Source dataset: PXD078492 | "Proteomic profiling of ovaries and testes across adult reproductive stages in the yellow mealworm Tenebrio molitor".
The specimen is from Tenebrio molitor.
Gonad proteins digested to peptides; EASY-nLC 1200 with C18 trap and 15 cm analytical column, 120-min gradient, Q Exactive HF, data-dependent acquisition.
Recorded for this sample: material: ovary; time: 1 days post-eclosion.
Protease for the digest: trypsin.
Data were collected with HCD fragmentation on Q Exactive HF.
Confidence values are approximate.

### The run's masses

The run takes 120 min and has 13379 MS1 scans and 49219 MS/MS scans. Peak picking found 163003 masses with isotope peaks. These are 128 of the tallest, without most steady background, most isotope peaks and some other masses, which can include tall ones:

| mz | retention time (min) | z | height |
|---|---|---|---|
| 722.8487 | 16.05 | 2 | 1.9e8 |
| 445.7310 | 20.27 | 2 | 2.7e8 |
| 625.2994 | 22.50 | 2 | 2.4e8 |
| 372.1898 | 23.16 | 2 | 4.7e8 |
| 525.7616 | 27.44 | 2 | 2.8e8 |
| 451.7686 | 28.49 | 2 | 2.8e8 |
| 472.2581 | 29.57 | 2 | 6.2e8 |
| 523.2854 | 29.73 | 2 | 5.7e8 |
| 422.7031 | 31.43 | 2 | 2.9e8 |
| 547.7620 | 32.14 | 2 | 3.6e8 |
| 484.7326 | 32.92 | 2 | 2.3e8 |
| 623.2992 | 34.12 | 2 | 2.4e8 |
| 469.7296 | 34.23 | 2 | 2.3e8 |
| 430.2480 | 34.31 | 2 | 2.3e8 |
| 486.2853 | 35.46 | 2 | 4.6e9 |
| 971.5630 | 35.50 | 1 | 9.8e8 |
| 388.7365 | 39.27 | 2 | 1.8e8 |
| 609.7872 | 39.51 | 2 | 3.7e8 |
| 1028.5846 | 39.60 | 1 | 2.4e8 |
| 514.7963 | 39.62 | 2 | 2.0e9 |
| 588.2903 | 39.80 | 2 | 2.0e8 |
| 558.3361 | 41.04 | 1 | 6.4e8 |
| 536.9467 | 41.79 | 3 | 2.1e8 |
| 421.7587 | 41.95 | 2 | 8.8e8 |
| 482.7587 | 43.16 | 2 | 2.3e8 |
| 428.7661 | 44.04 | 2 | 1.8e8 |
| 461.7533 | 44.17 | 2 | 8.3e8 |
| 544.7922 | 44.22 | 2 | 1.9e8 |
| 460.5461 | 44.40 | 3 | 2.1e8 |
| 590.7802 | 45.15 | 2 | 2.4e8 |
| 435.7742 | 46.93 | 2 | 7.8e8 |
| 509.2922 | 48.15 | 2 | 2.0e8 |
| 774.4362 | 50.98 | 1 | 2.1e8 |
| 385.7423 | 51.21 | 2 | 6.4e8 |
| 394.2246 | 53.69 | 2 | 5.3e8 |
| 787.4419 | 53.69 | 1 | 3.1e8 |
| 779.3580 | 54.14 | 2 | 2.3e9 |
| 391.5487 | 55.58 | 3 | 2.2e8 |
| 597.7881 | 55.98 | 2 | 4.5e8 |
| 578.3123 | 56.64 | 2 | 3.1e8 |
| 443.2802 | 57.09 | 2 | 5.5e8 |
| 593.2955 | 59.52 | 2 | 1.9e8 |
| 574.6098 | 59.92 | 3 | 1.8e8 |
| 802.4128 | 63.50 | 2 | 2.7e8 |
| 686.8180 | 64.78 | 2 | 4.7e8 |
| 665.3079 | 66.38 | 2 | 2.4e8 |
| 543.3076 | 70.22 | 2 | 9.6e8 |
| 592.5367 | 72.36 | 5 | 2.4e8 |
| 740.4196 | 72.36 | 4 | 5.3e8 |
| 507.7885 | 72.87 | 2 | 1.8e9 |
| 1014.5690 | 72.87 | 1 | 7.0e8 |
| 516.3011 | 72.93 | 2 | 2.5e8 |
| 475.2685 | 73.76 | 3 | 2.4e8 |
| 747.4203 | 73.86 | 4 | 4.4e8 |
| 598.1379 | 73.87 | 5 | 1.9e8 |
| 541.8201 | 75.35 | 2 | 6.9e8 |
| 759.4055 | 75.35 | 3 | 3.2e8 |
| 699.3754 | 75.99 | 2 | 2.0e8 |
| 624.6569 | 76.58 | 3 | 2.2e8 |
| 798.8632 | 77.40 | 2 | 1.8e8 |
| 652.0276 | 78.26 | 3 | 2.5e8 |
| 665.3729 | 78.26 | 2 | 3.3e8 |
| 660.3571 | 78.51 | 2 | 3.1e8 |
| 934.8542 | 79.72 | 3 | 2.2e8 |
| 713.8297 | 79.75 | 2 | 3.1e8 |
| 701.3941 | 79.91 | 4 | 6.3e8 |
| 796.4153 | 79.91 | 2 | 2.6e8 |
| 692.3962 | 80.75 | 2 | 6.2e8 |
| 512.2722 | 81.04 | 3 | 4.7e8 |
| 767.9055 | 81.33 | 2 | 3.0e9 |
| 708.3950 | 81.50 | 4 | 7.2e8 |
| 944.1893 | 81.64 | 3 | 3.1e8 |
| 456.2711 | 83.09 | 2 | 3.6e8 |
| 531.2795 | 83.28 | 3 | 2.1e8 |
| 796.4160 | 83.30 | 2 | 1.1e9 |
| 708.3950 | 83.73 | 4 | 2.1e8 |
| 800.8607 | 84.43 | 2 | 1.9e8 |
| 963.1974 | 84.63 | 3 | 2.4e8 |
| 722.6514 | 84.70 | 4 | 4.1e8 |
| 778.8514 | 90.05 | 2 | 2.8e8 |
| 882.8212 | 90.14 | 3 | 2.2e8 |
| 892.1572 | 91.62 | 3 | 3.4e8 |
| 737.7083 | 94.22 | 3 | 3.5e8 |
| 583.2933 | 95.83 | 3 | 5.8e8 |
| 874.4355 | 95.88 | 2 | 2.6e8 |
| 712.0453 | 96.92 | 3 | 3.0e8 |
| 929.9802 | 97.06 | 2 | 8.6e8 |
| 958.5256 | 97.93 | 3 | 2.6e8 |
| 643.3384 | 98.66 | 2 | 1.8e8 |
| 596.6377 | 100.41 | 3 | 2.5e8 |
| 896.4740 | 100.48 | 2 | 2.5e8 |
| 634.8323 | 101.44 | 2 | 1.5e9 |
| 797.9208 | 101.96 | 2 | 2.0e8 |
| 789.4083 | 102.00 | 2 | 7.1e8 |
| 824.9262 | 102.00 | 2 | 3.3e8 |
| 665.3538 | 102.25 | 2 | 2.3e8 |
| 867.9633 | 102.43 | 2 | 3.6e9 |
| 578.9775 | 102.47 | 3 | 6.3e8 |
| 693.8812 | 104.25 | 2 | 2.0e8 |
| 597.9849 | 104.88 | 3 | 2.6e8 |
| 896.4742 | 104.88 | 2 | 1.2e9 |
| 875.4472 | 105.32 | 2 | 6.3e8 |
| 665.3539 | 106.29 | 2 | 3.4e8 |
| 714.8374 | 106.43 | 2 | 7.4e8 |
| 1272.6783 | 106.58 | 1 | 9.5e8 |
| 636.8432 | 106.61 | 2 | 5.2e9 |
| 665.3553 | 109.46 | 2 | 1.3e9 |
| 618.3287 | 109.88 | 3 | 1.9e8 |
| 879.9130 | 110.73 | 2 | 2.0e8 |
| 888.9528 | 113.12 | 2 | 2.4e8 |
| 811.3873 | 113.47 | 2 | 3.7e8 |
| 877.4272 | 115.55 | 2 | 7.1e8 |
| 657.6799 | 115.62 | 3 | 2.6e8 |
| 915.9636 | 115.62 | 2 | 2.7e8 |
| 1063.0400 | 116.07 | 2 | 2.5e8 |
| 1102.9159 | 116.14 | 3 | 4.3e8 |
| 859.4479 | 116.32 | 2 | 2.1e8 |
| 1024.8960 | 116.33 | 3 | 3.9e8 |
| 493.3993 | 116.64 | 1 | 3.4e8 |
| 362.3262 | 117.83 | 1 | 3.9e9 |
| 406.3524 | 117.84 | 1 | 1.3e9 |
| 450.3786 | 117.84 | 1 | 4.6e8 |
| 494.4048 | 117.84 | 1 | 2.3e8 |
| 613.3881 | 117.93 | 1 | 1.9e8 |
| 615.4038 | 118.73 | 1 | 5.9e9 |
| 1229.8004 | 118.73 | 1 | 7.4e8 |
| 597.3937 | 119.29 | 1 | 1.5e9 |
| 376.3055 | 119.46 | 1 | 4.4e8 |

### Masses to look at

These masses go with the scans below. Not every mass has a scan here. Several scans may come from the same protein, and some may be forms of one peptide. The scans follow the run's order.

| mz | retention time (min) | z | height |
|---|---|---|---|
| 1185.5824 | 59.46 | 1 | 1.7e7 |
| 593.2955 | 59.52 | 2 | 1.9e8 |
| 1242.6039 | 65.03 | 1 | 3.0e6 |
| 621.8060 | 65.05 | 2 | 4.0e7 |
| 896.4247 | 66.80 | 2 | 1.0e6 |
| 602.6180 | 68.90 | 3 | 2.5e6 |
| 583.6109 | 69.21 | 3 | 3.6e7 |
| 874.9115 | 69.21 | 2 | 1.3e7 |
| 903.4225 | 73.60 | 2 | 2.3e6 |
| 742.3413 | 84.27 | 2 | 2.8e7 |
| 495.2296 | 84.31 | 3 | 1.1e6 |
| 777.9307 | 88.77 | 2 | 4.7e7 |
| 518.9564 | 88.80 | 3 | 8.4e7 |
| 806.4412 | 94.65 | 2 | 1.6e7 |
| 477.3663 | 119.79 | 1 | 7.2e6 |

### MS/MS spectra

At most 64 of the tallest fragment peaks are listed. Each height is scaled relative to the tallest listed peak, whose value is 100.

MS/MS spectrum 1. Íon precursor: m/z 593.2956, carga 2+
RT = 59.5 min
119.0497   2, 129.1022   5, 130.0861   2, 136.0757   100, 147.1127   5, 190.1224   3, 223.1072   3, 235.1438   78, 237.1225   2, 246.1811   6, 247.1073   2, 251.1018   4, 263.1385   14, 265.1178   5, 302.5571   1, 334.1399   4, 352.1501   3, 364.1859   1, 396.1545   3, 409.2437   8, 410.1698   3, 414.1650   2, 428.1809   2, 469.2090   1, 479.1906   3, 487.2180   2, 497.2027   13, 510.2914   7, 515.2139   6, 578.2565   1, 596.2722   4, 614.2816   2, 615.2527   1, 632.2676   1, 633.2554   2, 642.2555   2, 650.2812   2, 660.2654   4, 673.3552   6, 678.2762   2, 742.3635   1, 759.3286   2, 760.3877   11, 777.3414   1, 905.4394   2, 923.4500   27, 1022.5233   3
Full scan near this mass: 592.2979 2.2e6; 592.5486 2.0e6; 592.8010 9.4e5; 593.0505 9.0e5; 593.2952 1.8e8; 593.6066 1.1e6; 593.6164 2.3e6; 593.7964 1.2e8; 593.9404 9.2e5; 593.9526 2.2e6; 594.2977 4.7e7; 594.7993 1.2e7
Best hit: YVYSYTYVK (near certain)
Protein: Uncharacterized protein (GEV33_014427, A0A8J6H608)
Fragment ions: 129.10 [y1-H2O], 130.09 [y1-NH3], 136.08 [Imm-Y], 147.11 [y1], 223.11 [YS-CO internal], 235.14 [a2], 237.12 [YT-CO internal], 246.18 [y2], 247.11 [YT-H2O internal], 251.10 [YS internal], 263.14 [b2], 265.12 [YT internal], 334.14 [SYT-H2O internal], 352.15 [SYT internal], 364.19 [TYV internal], 396.15 [YSY-H2O internal], 409.24 [y3], 410.17 [YTY-H2O internal], 414.17 [YSY internal], 428.18 [YTY internal], 510.29 [y4], 515.21 [YSYT internal], 673.36 [y5], 759.33 [b6-H2O], 760.39 [y6], 777.34 [b6], 905.44 [y7-H2O], 923.45 [y7], 1022.52 [y8]

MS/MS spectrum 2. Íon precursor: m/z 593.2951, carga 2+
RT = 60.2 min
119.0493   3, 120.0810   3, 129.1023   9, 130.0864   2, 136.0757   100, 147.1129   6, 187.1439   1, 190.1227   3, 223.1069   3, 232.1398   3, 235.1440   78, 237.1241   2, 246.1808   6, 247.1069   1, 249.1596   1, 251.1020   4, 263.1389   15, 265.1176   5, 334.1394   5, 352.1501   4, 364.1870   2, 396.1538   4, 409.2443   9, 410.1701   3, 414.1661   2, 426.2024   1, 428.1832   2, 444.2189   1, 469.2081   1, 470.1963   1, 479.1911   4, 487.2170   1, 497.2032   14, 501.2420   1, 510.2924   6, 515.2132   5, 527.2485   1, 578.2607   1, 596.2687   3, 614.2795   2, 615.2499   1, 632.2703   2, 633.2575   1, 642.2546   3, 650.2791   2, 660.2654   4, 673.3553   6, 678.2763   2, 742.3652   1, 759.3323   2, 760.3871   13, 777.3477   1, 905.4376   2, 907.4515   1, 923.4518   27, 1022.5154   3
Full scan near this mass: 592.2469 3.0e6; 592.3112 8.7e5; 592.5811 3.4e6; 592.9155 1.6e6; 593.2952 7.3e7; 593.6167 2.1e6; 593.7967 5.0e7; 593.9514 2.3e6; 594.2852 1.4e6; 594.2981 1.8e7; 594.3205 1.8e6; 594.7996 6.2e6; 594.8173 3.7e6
The same precursor as scan 1. Recurring here: that scan's y1, y2, y3, y4, y5, y6, y7 and y8.
Best hit: YVYSYTYVK (near certain)
Protein: Uncharacterized protein (GEV33_014427, A0A8J6H608)
Fragment ions: 129.10 [y1-H2O], 130.09 [y1-NH3], 136.08 [Imm-Y], 147.11 [y1], 223.11 [YS-CO internal], 235.14 [a2], 237.12 [YT-CO internal], 246.18 [y2], 247.11 [YT-H2O internal], 251.10 [YS internal], 263.14 [b2], 265.12 [YT internal], 334.14 [SYT-H2O internal], 352.15 [SYT internal], 364.19 [TYV internal], 396.15 [YSY-H2O internal], 409.24 [y3], 410.17 [YTY-H2O internal], 414.17 [YSY internal], 426.20 [b3], 428.18 [YTY internal], 510.29 [y4], 515.21 [YSYT internal], 527.25 [YTYV internal], 673.36 [y5], 759.33 [b6-H2O], 760.39 [y6], 777.35 [b6], 905.44 [y7-H2O], 923.45 [y7], 1022.52 [y8]

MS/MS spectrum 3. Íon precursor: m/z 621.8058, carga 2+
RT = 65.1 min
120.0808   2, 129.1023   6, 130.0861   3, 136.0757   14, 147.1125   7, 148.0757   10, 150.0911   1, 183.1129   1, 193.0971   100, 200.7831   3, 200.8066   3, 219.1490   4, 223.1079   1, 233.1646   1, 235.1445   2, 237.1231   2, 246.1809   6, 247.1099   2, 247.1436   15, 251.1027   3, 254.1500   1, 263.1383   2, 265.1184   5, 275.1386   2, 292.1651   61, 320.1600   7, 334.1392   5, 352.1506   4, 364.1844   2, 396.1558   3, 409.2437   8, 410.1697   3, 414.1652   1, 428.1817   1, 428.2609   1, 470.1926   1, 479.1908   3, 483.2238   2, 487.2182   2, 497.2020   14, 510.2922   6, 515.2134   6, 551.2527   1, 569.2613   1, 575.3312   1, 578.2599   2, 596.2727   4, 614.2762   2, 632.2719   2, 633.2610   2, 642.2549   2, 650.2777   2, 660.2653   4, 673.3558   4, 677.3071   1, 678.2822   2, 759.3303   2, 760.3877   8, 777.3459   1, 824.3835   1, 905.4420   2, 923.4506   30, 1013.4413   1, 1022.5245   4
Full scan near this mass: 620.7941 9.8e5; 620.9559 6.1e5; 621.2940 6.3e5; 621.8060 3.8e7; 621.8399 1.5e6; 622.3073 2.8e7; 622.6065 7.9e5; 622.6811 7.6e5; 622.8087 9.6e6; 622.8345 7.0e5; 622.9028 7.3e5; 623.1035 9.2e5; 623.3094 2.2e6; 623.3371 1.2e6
Against scan 1, the neutral mass is about 57.02 Da heavier. Shared peaks include that scan's y1, y2, y3, y4, y5, y6, y7 and y8. Moved by the same mass: that scan's b2 to 320.16.
Best hit: (cam)-YVYSYTYVK (very likely)
Protein: Uncharacterized protein (GEV33_014427, A0A8J6H608)
Fragment ions: 129.10 [y1-H2O], 130.09 [y1-NH3], 136.08 [Imm-Y], 147.11 [y1], 193.10 [a1], 223.11 [YS-CO internal], 235.14 [VY-CO internal], 237.12 [YT-CO internal], 246.18 [y2], 247.11 [YT-H2O internal], 251.10 [YS internal], 263.14 [VY internal], 265.12 [YT internal], 292.17 [a2], 320.16 [b2], 334.14 [SYT-H2O internal], 352.15 [SYT internal], 364.18 [TYV internal], 396.16 [YSY-H2O internal], 409.24 [y3], 410.17 [YTY-H2O internal], 414.17 [YSY internal], 428.18 [YTY internal], 483.22 [b3], 510.29 [y4], 515.21 [YSYT internal], 673.36 [y5], 760.39 [y6], 905.44 [y7-H2O], 923.45 [y7], 1022.52 [y8]

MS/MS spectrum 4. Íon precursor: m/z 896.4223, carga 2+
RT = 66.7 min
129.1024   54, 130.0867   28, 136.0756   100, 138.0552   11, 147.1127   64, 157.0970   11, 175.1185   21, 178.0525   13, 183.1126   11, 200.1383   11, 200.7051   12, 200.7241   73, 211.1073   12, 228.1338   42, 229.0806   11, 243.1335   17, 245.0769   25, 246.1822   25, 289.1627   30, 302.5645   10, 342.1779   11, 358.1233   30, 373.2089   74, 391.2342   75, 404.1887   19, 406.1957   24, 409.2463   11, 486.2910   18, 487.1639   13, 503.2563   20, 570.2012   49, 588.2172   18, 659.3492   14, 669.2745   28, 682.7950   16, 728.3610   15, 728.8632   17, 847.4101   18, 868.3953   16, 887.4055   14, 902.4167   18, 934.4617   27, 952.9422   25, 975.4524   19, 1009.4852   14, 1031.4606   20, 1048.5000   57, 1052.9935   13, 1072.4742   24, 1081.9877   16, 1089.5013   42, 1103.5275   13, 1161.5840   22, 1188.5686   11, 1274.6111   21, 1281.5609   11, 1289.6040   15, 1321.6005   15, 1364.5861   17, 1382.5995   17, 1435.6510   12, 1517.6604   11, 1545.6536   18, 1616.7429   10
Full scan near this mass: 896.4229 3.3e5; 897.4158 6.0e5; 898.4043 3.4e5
Best hit: YGDNRYVYSYTYVK with an M+1 precursor (near certain)
Protein: Uncharacterized protein (GEV33_014427, A0A8J6H608)
Fragment ions: 129.10 [y1-H2O], 130.09 [y1-NH3], 136.08 [Imm-Y], 147.11 [y1], 246.18 [y2], 391.23 [y3-H2O], 409.25 [y3], 503.26 [y8-NH3(2+)], 682.80 [b11-H2O(2+)], 728.36 [y11(2+)], 728.86 [y11(2+) iso1], 868.40 [b7], 887.41 [precursor-NH3(2+)], 1031.46 [b8], 1281.56 [b10], 1364.59 [b11-H2O], 1382.60 [b11], 1517.66 [a12], 1545.65 [b12]

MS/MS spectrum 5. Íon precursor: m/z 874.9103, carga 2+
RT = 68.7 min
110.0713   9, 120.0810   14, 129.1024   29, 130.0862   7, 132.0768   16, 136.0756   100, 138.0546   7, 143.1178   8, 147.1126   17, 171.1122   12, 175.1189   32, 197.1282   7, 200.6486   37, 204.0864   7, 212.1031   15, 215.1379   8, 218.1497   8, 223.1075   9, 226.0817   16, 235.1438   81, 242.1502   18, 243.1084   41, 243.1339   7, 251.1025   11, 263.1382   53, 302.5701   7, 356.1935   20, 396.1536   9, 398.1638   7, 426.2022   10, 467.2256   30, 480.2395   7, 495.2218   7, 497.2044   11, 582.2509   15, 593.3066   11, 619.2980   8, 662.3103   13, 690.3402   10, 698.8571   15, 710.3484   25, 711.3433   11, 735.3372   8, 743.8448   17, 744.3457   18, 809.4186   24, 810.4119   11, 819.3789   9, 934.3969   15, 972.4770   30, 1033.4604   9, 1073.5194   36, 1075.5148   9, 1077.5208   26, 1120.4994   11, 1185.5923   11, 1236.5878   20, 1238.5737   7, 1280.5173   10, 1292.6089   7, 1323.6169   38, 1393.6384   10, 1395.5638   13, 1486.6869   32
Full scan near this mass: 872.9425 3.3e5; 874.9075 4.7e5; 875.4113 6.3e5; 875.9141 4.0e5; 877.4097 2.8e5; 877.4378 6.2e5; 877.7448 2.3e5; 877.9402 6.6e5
Compared with scan 1, this peptide measures about 563.23 Da heavier. Shared peaks include that scan's b2. Shifted by that mass: that scan's y1 to 710.35 (y5 here), y2 to 809.42 (y6 here), y3 to 972.48 (y7 here), y4 to 1073.52 (y8 here), y5 to 1236.59 (y9 here).
Best hit: YVYSYTYVKDYER (near certain)
Protein: Uncharacterized protein (GEV33_014427, A0A8J6H608)
Fragment ions: 136.08 [Imm-Y], 175.12 [y1], 223.11 [YS-CO internal], 235.14 [a2], 251.10 [YS internal], 263.14 [b2], 426.20 [b3], 467.23 [y3], 495.22 [b4-H2O], 582.25 [y4], 662.31 [y10(2+)], 710.35 [y5], 735.34 [y11-NH3(2+)], 743.84 [y11(2+)], 744.35 [y11(2+) iso1], 809.42 [y6], 972.48 [y7], 1073.52 [y8], 1236.59 [y9], 1323.62 [y10], 1486.69 [y11]

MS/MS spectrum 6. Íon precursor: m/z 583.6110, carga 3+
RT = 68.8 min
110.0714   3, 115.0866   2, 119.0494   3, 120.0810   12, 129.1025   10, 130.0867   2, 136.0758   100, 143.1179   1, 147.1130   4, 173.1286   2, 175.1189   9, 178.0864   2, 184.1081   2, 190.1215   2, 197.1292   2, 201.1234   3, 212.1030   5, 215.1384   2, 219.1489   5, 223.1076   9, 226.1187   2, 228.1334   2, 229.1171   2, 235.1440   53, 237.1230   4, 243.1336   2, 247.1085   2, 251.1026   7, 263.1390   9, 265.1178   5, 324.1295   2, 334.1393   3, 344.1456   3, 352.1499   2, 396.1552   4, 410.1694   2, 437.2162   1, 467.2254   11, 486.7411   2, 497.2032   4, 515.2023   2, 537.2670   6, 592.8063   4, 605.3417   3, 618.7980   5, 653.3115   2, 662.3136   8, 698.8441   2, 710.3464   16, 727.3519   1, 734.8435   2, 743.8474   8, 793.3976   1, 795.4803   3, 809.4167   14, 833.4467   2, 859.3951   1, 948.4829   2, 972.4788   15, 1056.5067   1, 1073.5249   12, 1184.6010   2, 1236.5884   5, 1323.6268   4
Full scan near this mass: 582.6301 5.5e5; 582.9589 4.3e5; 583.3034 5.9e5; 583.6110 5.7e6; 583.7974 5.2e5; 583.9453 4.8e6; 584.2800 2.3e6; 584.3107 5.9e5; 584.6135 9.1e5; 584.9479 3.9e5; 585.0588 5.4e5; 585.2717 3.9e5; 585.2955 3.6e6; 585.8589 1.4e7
Same neutral mass as scan 5, in a different charge state and at about the same time. The peaks in common include that scan's y5, y6, y7, y8, y9, y10, y10(2+) and y11(2+).
Best hit: YVYSYTYVKDYER (near certain)
Protein: Uncharacterized protein (GEV33_014427, A0A8J6H608)
Fragment ions: 136.08 [Imm-Y], 175.12 [y1], 223.11 [YS-CO internal], 235.14 [a2], 237.12 [YT-CO internal], 247.11 [YT-H2O internal], 251.10 [YS internal], 263.14 [b2], 265.12 [YT internal], 334.14 [SYT-H2O internal], 352.15 [SYT internal], 467.23 [y3], 486.74 [y7(2+)], 537.27 [y8(2+)], 618.80 [y9(2+)], 653.31 [y10-H2O(2+)], 662.31 [y10(2+)], 710.35 [y5], 734.84 [y11-H2O(2+)], 743.85 [y11(2+)], 809.42 [y6], 972.48 [y7], 1056.51 [y8-NH3], 1073.52 [y8], 1236.59 [y9], 1323.63 [y10]

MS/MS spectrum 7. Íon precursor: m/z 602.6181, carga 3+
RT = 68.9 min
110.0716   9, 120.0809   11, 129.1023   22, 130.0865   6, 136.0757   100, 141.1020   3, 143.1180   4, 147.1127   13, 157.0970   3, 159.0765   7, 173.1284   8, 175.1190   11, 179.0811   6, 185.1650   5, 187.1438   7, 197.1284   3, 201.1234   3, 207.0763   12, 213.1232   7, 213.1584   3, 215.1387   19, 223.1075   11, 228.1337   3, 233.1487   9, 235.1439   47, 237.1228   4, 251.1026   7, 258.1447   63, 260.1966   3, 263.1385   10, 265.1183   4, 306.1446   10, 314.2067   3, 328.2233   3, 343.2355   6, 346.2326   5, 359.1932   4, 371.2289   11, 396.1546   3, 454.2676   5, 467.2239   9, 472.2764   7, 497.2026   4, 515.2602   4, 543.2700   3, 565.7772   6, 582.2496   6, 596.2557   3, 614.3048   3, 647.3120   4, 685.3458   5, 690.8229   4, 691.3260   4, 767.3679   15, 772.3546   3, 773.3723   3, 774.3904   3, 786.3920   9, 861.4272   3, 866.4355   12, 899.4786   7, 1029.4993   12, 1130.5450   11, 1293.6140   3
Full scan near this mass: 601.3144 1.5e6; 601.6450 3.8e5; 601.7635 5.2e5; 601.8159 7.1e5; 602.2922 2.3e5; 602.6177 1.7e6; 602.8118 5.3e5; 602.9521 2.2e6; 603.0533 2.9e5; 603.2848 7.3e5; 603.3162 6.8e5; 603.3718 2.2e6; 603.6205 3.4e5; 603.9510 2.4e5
Against scan 6, this peptide measures about 57.02 Da heavier. Shared peaks include scan 6's b2, y1 and y3. Moved by the same mass, divided by the ion's charge: scan 6's y5 to 767.37, y6 to 866.44, y7 to 1029.50, y8 to 1130.55, y8(2+) to 565.78.
Best hit: YVYSYTYVK(cam)DYER (very likely); YVYSYTYVKD(cam)YER (long shot)
The peaks do not settle the modification site.
Protein: Uncharacterized protein (GEV33_014427, A0A8J6H608)
Fragment ions (best match): 136.08 [Imm-Y], 175.12 [y1], 223.11 [YS-CO internal], 235.14 [a2], 237.12 [YT-CO internal], 251.10 [YS internal], 263.14 [b2], 265.12 [YT internal], 467.22 [y3], 565.78 [y8(2+)], 582.25 [y4], 647.31 [y9(2+)], 690.82 [y10(2+)], 691.33 [y10(2+) iso1], 767.37 [y5], 772.35 [y11(2+)], 866.44 [y6], 1029.50 [y7], 1130.55 [y8], 1293.61 [y9]

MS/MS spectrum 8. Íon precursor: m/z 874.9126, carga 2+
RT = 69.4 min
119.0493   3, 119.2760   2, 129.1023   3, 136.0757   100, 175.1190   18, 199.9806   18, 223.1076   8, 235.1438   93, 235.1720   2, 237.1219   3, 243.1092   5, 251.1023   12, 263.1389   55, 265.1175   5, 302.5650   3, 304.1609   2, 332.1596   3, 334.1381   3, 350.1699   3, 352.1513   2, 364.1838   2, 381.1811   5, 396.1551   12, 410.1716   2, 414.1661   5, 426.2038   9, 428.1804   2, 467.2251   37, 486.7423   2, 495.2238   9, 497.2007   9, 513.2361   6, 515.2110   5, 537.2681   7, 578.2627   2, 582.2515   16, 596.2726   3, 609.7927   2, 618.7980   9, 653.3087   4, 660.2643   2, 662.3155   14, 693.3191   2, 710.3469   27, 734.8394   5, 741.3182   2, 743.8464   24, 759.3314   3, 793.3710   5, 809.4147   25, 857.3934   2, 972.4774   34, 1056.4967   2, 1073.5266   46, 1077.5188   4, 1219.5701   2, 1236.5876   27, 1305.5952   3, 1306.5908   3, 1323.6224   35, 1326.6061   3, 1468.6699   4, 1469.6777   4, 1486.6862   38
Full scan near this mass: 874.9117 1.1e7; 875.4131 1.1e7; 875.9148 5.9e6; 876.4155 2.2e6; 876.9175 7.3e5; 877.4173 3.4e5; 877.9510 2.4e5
Same neutral mass as scan 6, in a different charge state. Shared peaks include scan 6's y7(2+), y8, y8(2+), y9, y9(2+), y10, y10(2+) and y11(2+).
Best hit: YVYSYTYVKDYER (near certain)
Protein: Uncharacterized protein (GEV33_014427, A0A8J6H608)
Fragment ions: 136.08 [Imm-Y], 175.12 [y1], 223.11 [YS-CO internal], 235.14 [a2], 237.12 [YT-CO internal], 251.10 [YS internal], 263.14 [b2], 265.12 [YT internal], 304.16 [y2], 332.16 [VYS-H2O internal], 334.14 [SYT-H2O internal], 350.17 [VYS internal], 352.15 [SYT internal], 364.18 [TYV internal], 396.16 [YSY-H2O internal], 410.17 [YTY-H2O internal], 414.17 [YSY internal], 426.20 [b3], 428.18 [YTY internal], 467.23 [y3], 486.74 [y7(2+)], 495.22 [b4-H2O], 513.24 [b4], 515.21 [YSYT internal], 537.27 [y8(2+)], 582.25 [y4], 609.79 [y9-H2O(2+)], 618.80 [y9(2+)], 653.31 [y10-H2O(2+)], 662.32 [y10(2+)], 693.32 [y5-NH3], 710.35 [y5], 734.84 [y11-H2O(2+)], 743.85 [y11(2+)], 759.33 [b6-H2O], 809.41 [y6], 972.48 [y7], 1056.50 [y8-NH3], 1073.53 [y8], 1219.57 [y9-NH3], 1236.59 [y9], 1306.59 [y10-NH3], 1323.62 [y10], 1468.67 [y11-H2O], 1469.68 [y11-H2O iso1], 1486.69 [y11]

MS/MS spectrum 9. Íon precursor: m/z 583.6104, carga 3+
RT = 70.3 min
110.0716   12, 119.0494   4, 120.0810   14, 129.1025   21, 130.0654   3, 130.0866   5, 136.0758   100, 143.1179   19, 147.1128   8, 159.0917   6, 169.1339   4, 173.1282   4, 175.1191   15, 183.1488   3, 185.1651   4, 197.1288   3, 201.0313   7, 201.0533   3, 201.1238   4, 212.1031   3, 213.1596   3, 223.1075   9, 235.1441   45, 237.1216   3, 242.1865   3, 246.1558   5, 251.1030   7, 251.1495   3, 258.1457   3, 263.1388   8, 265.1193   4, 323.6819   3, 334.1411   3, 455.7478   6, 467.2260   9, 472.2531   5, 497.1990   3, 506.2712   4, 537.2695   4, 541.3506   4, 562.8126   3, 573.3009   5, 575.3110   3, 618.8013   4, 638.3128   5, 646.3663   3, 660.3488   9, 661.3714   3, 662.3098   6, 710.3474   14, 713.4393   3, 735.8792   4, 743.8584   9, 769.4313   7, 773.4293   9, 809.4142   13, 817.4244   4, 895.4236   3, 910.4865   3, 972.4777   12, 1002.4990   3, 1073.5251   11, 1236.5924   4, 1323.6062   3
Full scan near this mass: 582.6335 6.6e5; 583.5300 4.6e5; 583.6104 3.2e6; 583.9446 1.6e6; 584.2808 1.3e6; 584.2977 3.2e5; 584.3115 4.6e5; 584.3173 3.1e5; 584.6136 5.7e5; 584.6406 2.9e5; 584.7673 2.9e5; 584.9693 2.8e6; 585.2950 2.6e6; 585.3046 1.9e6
Same neutral mass as scan 8, in a different charge state. Recurring here: scan 8's y5, y6, y7, y8, y8(2+), y9, y9(2+) and y10(2+).
Best hit: YVYSYTYVKDYER (near certain)
Protein: Uncharacterized protein (GEV33_014427, A0A8J6H608)
Fragment ions: 136.08 [Imm-Y], 175.12 [y1], 223.11 [YS-CO internal], 235.14 [a2], 237.12 [YT-CO internal], 251.10 [YS internal], 263.14 [b2], 265.12 [YT internal], 467.23 [y3], 537.27 [y8(2+)], 618.80 [y9(2+)], 662.31 [y10(2+)], 710.35 [y5], 809.41 [y6], 972.48 [y7], 1073.53 [y8], 1236.59 [y9]

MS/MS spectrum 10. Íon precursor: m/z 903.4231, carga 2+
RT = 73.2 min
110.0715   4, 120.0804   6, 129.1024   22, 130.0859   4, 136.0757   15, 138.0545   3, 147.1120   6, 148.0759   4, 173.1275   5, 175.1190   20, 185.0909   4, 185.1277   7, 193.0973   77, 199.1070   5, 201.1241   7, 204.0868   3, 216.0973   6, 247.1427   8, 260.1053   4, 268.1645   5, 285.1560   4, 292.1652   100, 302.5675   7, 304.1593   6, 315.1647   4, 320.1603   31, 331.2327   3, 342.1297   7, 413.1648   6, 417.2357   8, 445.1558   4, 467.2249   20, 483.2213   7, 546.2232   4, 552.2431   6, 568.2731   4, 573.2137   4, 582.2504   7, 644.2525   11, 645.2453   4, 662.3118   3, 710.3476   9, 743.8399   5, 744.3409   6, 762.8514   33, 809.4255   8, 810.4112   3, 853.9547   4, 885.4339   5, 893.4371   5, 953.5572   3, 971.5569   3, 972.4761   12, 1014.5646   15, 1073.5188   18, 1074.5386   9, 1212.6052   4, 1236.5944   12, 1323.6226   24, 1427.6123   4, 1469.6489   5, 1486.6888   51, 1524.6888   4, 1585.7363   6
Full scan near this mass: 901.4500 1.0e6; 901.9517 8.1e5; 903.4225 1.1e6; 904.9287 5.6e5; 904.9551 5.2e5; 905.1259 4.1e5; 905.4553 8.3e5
Same neutral mass as scan 7, at another charge, but 4 min later. A modification may sit on another residue here, which would move the fragments between the two sites. Shared peaks include scan 7's y1, y3 and y4.
Best hit: (cam)-YVYSYTYVKDYER (likely)
Protein: Uncharacterized protein (GEV33_014427, A0A8J6H608), if the peptide is right
Fragment ions: 136.08 [Imm-Y], 175.12 [y1], 193.10 [a1], 292.17 [a2], 304.16 [y2], 320.16 [b2], 467.22 [y3], 483.22 [b3], 552.24 [b4-H2O], 582.25 [y4], 662.31 [y10(2+)], 710.35 [y5], 743.84 [y11(2+)], 744.34 [y11(2+) iso1], 809.43 [y6], 972.48 [y7], 1073.52 [y8], 1236.59 [y9], 1323.62 [y10], 1469.65 [y11-NH3], 1486.69 [y11], 1585.74 [y12]

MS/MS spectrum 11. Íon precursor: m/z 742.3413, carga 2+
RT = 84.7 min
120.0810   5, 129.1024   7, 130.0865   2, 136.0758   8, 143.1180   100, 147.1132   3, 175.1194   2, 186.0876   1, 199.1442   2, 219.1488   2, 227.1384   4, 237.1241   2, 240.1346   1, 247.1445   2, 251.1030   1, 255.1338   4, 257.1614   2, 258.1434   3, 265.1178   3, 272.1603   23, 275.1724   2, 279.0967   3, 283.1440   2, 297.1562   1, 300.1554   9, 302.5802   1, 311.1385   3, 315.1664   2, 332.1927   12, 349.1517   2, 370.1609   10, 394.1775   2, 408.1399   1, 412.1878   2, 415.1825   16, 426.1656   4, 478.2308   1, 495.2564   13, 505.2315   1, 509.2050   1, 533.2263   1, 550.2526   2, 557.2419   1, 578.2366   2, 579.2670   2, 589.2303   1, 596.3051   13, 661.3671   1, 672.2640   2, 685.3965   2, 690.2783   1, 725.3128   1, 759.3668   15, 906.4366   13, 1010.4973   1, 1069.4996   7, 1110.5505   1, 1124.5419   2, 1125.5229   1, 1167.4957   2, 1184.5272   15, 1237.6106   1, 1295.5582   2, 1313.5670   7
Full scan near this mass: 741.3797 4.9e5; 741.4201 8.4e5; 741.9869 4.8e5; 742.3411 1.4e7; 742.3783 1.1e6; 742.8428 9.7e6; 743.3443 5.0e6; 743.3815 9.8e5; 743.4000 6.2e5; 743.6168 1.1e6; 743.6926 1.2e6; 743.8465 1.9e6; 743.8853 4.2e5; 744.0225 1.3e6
Best hit: (cam)-LEDYFYTYGQK (very likely)
Protein: Uncharacterized protein (GEV33_014427, A0A8J6H608)
Fragment ions: 120.08 [Imm-F], 129.10 [y1-H2O], 130.09 [y1-NH3], 136.08 [Imm-Y], 143.12 [a1], 147.11 [y1], 186.09 [GQ internal], 237.12 [YT-CO internal], 251.10 [DY-CO internal], 257.16 [y2-H2O], 258.14 [y2-NH3], 265.12 [YT internal], 272.16 [a2], 275.17 [y2], 279.10 [DY internal], 283.14 [YF-CO internal], 300.16 [b2], 311.14 [YF internal], 315.17 [y3-NH3], 332.19 [y3], 349.15 [YGQ internal], 394.18 [FYT-H2O internal], 408.14 [EDY internal], 412.19 [FYT internal], 415.18 [b3], 426.17 [DYF internal], 478.23 [y4-NH3], 495.26 [y4], 589.23 [DYFY internal], 596.31 [y5], 725.31 [b5], 759.37 [y6], 906.44 [y7], 1069.50 [y8], 1167.50 [y9-NH3], 1184.53 [y9], 1295.56 [y10-H2O], 1313.57 [y10]

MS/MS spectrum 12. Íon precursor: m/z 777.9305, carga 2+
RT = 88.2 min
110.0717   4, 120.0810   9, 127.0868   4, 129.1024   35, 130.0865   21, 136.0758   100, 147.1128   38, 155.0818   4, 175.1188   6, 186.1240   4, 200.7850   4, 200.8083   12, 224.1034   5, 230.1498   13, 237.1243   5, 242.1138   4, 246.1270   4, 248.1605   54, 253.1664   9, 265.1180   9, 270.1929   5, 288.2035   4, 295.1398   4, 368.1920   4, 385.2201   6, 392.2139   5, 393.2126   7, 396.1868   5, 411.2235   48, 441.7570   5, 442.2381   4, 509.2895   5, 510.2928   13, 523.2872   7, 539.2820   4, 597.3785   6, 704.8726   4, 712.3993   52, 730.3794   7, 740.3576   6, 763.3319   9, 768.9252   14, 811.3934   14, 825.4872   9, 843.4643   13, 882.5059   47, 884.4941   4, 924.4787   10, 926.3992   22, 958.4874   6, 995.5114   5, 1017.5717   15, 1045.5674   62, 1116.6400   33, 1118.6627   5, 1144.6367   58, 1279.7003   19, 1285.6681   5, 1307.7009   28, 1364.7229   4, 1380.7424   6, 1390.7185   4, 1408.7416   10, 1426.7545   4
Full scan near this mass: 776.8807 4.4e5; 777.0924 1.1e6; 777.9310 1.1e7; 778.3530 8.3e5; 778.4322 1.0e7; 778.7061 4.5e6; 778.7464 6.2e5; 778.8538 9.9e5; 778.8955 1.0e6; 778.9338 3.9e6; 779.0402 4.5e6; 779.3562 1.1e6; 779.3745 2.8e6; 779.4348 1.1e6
Best hit: IRDVIDLGYVYTK (near certain)
Protein: Uncharacterized protein (GEV33_014427, A0A8J6H608)
Fragment ions: 129.10 [y1-H2O], 130.09 [y1-NH3], 136.08 [Imm-Y], 147.11 [y1], 230.15 [y2-H2O], 237.12 [YT-CO internal], 248.16 [y2], 253.17 [b2-NH3], 265.12 [YT internal], 270.19 [b2], 368.19 [b3-NH3], 385.22 [b3], 393.21 [y3-H2O], 411.22 [y3], 441.76 [b8(2+)], 510.29 [y4], 523.29 [b9(2+)], 597.38 [b5], 704.87 [b12(2+)], 712.40 [b6], 730.38 [y6], 768.93 [precursor-H2O(2+)], 825.49 [b7], 843.46 [y7], 882.51 [b8], 958.49 [y8], 1017.57 [a9], 1045.57 [b9], 1116.64 [a10], 1144.64 [b10], 1279.70 [a11], 1285.67 [y11], 1307.70 [b11], 1408.74 [b12]

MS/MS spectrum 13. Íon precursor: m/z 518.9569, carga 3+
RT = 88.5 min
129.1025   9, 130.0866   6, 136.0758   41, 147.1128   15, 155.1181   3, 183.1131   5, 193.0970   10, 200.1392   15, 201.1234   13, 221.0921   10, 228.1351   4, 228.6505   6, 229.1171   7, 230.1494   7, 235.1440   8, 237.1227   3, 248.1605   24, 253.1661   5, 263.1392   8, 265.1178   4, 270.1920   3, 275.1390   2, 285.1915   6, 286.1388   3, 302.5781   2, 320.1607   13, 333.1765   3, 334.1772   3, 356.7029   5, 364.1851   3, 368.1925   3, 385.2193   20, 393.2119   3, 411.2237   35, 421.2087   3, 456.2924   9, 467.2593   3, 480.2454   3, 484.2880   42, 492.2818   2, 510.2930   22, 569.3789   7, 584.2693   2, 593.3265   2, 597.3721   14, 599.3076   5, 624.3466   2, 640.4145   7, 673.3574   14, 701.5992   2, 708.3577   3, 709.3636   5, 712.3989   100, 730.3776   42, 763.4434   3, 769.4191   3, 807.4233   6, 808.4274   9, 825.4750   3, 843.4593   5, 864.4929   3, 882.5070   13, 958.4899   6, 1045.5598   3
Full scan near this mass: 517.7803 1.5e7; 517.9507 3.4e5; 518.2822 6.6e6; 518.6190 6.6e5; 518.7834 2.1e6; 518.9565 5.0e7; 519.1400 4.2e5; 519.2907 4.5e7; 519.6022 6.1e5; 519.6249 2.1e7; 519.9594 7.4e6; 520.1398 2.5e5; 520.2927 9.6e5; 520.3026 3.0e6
The same neutral mass as scan 12, in a different charge state and at about the same time. Recurring here: that scan's b9, y1, y2, y3, y4, y6, y7 and y8.
Best hit: IRDVIDLGYVYTK (near certain)
Protein: Uncharacterized protein (GEV33_014427, A0A8J6H608)
Fragment ions: 129.10 [y1-H2O], 130.09 [y1-NH3], 136.08 [Imm-Y], 147.11 [y1], 193.10 [GY-CO internal], 201.12 [ID-CO internal], 221.09 [GY internal], 229.12 [ID internal], 230.15 [y2-H2O], 235.14 [YV-CO internal], 237.12 [YT-CO internal], 248.16 [y2], 253.17 [b2-NH3], 263.14 [YV internal], 265.12 [YT internal], 270.19 [b2], 286.14 [DLG internal], 320.16 [GYV internal], 334.18 [LGY internal], 356.70 [b6(2+)], 364.19 [VYT internal], 368.19 [b3-NH3], 385.22 [b3], 393.21 [y3-H2O], 411.22 [y3], 456.29 [a4], 467.26 [b4-NH3], 484.29 [b4], 492.28 [y4-H2O], 510.29 [y4], 569.38 [a5], 597.37 [b5], 673.36 [y5], 712.40 [b6], 730.38 [y6], 825.48 [b7], 843.46 [y7], 864.49 [b8-H2O], 882.51 [b8], 958.49 [y8], 1045.56 [b9]

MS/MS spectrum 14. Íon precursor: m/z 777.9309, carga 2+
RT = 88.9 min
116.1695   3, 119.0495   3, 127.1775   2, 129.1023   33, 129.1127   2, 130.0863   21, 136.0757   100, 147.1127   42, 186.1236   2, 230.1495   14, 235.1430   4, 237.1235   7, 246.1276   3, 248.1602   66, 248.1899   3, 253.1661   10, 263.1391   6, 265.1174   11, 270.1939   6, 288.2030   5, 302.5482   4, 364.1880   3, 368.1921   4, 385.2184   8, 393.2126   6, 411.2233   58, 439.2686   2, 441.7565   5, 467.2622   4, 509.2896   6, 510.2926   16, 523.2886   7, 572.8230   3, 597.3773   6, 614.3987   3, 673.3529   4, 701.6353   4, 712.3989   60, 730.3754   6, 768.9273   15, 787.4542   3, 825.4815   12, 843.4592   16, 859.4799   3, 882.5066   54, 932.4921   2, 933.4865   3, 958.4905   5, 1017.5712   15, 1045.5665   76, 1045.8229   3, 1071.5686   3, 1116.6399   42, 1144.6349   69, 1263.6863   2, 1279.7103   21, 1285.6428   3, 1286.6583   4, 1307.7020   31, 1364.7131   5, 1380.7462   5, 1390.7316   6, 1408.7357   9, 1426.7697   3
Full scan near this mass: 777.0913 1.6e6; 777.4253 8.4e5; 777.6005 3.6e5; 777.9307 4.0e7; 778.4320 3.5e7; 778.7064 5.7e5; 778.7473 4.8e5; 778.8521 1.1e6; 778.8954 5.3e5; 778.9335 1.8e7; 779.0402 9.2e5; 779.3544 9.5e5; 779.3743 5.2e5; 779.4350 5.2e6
The same precursor as scan 12. The peaks in common include scan 12's b12, y1, y2, y3, y4, y6, y7 and y8.
Best hit: IRDVIDLGYVYTK (near certain)
Protein: Uncharacterized protein (GEV33_014427, A0A8J6H608)
Fragment ions: 129.10 [y1-H2O], 129.11 [Imm-R], 130.09 [y1-NH3], 136.08 [Imm-Y], 147.11 [y1], 230.15 [y2-H2O], 235.14 [YV-CO internal], 237.12 [YT-CO internal], 248.16 [y2], 253.17 [b2-NH3], 263.14 [YV internal], 265.12 [YT internal], 270.19 [b2], 364.19 [VYT internal], 368.19 [b3-NH3], 385.22 [b3], 393.21 [y3-H2O], 411.22 [y3], 441.76 [b8(2+)], 467.26 [b4-NH3], 510.29 [y4], 523.29 [b9(2+)], 572.82 [b10(2+)], 597.38 [b5], 673.35 [y5], 712.40 [b6], 730.38 [y6], 768.93 [precursor-H2O(2+)], 825.48 [b7], 843.46 [y7], 882.51 [b8], 958.49 [y8], 1017.57 [a9], 1045.57 [b9], 1071.57 [y9], 1116.64 [a10], 1144.63 [b10], 1279.71 [a11], 1307.70 [b11], 1380.75 [a12], 1390.73 [b12-H2O], 1408.74 [b12]

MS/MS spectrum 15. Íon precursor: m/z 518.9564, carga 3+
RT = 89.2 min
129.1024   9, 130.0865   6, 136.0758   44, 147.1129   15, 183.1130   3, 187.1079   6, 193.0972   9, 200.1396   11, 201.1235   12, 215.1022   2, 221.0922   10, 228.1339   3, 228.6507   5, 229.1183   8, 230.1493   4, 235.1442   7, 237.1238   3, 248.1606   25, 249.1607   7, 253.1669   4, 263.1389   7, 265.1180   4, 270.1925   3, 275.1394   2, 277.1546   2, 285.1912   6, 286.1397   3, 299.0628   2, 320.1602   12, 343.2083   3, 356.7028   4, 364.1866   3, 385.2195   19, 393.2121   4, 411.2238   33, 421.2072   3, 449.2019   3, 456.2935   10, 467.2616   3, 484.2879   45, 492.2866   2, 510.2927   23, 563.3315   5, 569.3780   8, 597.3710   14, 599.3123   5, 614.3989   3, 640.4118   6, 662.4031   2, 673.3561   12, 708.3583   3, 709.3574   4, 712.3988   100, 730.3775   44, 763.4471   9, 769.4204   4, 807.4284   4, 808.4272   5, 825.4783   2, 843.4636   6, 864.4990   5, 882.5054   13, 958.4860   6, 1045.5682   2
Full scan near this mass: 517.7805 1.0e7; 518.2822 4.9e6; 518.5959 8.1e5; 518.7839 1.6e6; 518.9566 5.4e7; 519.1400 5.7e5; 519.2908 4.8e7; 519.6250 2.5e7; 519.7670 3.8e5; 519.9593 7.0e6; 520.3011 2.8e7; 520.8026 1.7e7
Same neutral mass as scan 14, at another charge and at about the same time. Shared peaks include scan 14's y1, y2, y3, y4, y5, y6, y7 and y8.
Best hit: IRDVIDLGYVYTK (near certain)
Protein: Uncharacterized protein (GEV33_014427, A0A8J6H608)
Fragment ions: 129.10 [y1-H2O], 130.09 [y1-NH3], 136.08 [Imm-Y], 147.11 [y1], 187.11 [DV-CO internal], 193.10 [GY-CO internal], 201.12 [ID-CO internal], 215.10 [DV internal], 221.09 [GY internal], 229.12 [ID internal], 230.15 [y2-H2O], 235.14 [YV-CO internal], 237.12 [YT-CO internal], 248.16 [y2], 253.17 [b2-NH3], 263.14 [YV internal], 265.12 [YT internal], 270.19 [b2], 286.14 [DLG internal], 320.16 [GYV internal], 356.70 [b6(2+)], 364.19 [VYT internal], 385.22 [b3], 393.21 [y3-H2O], 411.22 [y3], 449.20 [DLGY internal], 456.29 [a4], 467.26 [b4-NH3], 484.29 [b4], 492.29 [y4-H2O], 510.29 [y4], 569.38 [a5], 597.37 [b5], 673.36 [y5], 712.40 [b6], 730.38 [y6], 825.48 [b7], 843.46 [y7], 864.50 [b8-H2O], 882.51 [b8], 958.49 [y8], 1045.57 [b9]

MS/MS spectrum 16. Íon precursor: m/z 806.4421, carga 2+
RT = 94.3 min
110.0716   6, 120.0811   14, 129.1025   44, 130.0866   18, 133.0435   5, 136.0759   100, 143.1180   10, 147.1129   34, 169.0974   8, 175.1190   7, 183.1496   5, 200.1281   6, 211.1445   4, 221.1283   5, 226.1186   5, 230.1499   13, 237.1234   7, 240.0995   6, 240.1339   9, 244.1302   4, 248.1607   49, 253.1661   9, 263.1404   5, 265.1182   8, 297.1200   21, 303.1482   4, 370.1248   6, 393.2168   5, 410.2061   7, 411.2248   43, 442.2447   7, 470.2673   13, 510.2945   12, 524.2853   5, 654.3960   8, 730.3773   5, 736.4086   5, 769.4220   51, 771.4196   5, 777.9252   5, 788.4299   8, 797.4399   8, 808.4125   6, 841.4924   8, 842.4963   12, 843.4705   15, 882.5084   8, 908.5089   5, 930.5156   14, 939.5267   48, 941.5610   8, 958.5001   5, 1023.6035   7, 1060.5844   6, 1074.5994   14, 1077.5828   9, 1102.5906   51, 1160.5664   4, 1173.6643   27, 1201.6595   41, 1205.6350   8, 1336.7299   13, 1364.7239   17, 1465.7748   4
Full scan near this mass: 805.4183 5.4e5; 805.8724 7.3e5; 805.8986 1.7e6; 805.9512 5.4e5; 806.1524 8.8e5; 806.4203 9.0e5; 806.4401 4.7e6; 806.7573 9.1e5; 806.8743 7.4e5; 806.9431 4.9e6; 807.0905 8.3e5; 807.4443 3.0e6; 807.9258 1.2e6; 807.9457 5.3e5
Against scan 13, this peptide measures about 57.02 Da heavier. Shared peaks include that scan's y1, y2, y3, y4, y6, y7 and y8. Shifted by that mass: that scan's b3 to 442.24, b5 to 654.40, b6 to 769.42, b7 to 882.51, b8 to 939.53.
Best hit: IRD(cam)VIDLGYVYTK (toss-up); (cam)-IRDVIDLGYVYTK (long shot)
The peaks do not settle the modification site.
Protein: Uncharacterized protein (GEV33_014427, A0A8J6H608), if the peptide is right
Fragment ions (best match): 129.10 [y1-H2O], 130.09 [y1-NH3], 136.08 [Imm-Y], 147.11 [y1], 230.15 [y2-H2O], 237.12 [YT-CO internal], 248.16 [y2], 253.17 [b2-NH3], 263.14 [YV internal], 265.12 [YT internal], 393.22 [y3-H2O], 411.22 [y3], 442.24 [b3], 470.27 [b8(2+)], 510.29 [y4], 524.29 [b4-NH3], 654.40 [b5], 730.38 [y6], 769.42 [b6], 797.44 [precursor-H2O(2+)], 843.47 [y7], 882.51 [b7], 939.53 [b8], 958.50 [y8], 1074.60 [a9], 1102.59 [b9], 1173.66 [a10], 1201.66 [b10], 1336.73 [a11], 1364.72 [b11], 1465.77 [b12]

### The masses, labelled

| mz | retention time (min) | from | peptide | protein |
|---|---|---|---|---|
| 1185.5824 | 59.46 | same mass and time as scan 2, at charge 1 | YVYSYTYVK | Uncharacterized protein (A0A8J6H608) |
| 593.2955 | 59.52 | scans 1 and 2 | YVYSYTYVK | Uncharacterized protein (A0A8J6H608) |
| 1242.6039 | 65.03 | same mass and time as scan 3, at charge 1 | (cam)-YVYSYTYVK | Uncharacterized protein (A0A8J6H608) |
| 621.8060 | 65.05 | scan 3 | (cam)-YVYSYTYVK | Uncharacterized protein (A0A8J6H608) |
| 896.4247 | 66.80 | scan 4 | YGDNRYVYSYTYVK with an M+1 precursor | Uncharacterized protein (A0A8J6H608) |
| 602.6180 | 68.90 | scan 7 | YVYSYTYVK(cam)DYER (site uncertain) | Uncharacterized protein (A0A8J6H608) |
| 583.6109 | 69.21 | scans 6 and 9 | YVYSYTYVKDYER | Uncharacterized protein (A0A8J6H608) |
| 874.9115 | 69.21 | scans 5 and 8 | YVYSYTYVKDYER | Uncharacterized protein (A0A8J6H608) |
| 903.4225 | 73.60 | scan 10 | (cam)-YVYSYTYVKDYER (uncertain) | Uncharacterized protein (A0A8J6H608), if the peptide is right |
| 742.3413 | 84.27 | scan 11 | (cam)-LEDYFYTYGQK | Uncharacterized protein (A0A8J6H608) |
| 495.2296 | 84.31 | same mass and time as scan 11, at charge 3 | (cam)-LEDYFYTYGQK | Uncharacterized protein (A0A8J6H608) |
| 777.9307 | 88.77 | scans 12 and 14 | IRDVIDLGYVYTK | Uncharacterized protein (A0A8J6H608) |
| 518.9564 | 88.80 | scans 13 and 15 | IRDVIDLGYVYTK | Uncharacterized protein (A0A8J6H608) |
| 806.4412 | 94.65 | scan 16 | IRD(cam)VIDLGYVYTK (uncertain) | Uncharacterized protein (A0A8J6H608), if the peptide is right |
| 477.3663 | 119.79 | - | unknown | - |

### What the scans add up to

- Scans 1, 2, 3, 4, 5, 6, 7, 8, 9, 11, 12, 13, 14 and 15: 5 peptides of Uncharacterized protein (GEV33_014427, A0A8J6H608). These scans cover residues 307-335 and 337-349 of its 915 residues. Scans 10 and 16 may belong here too.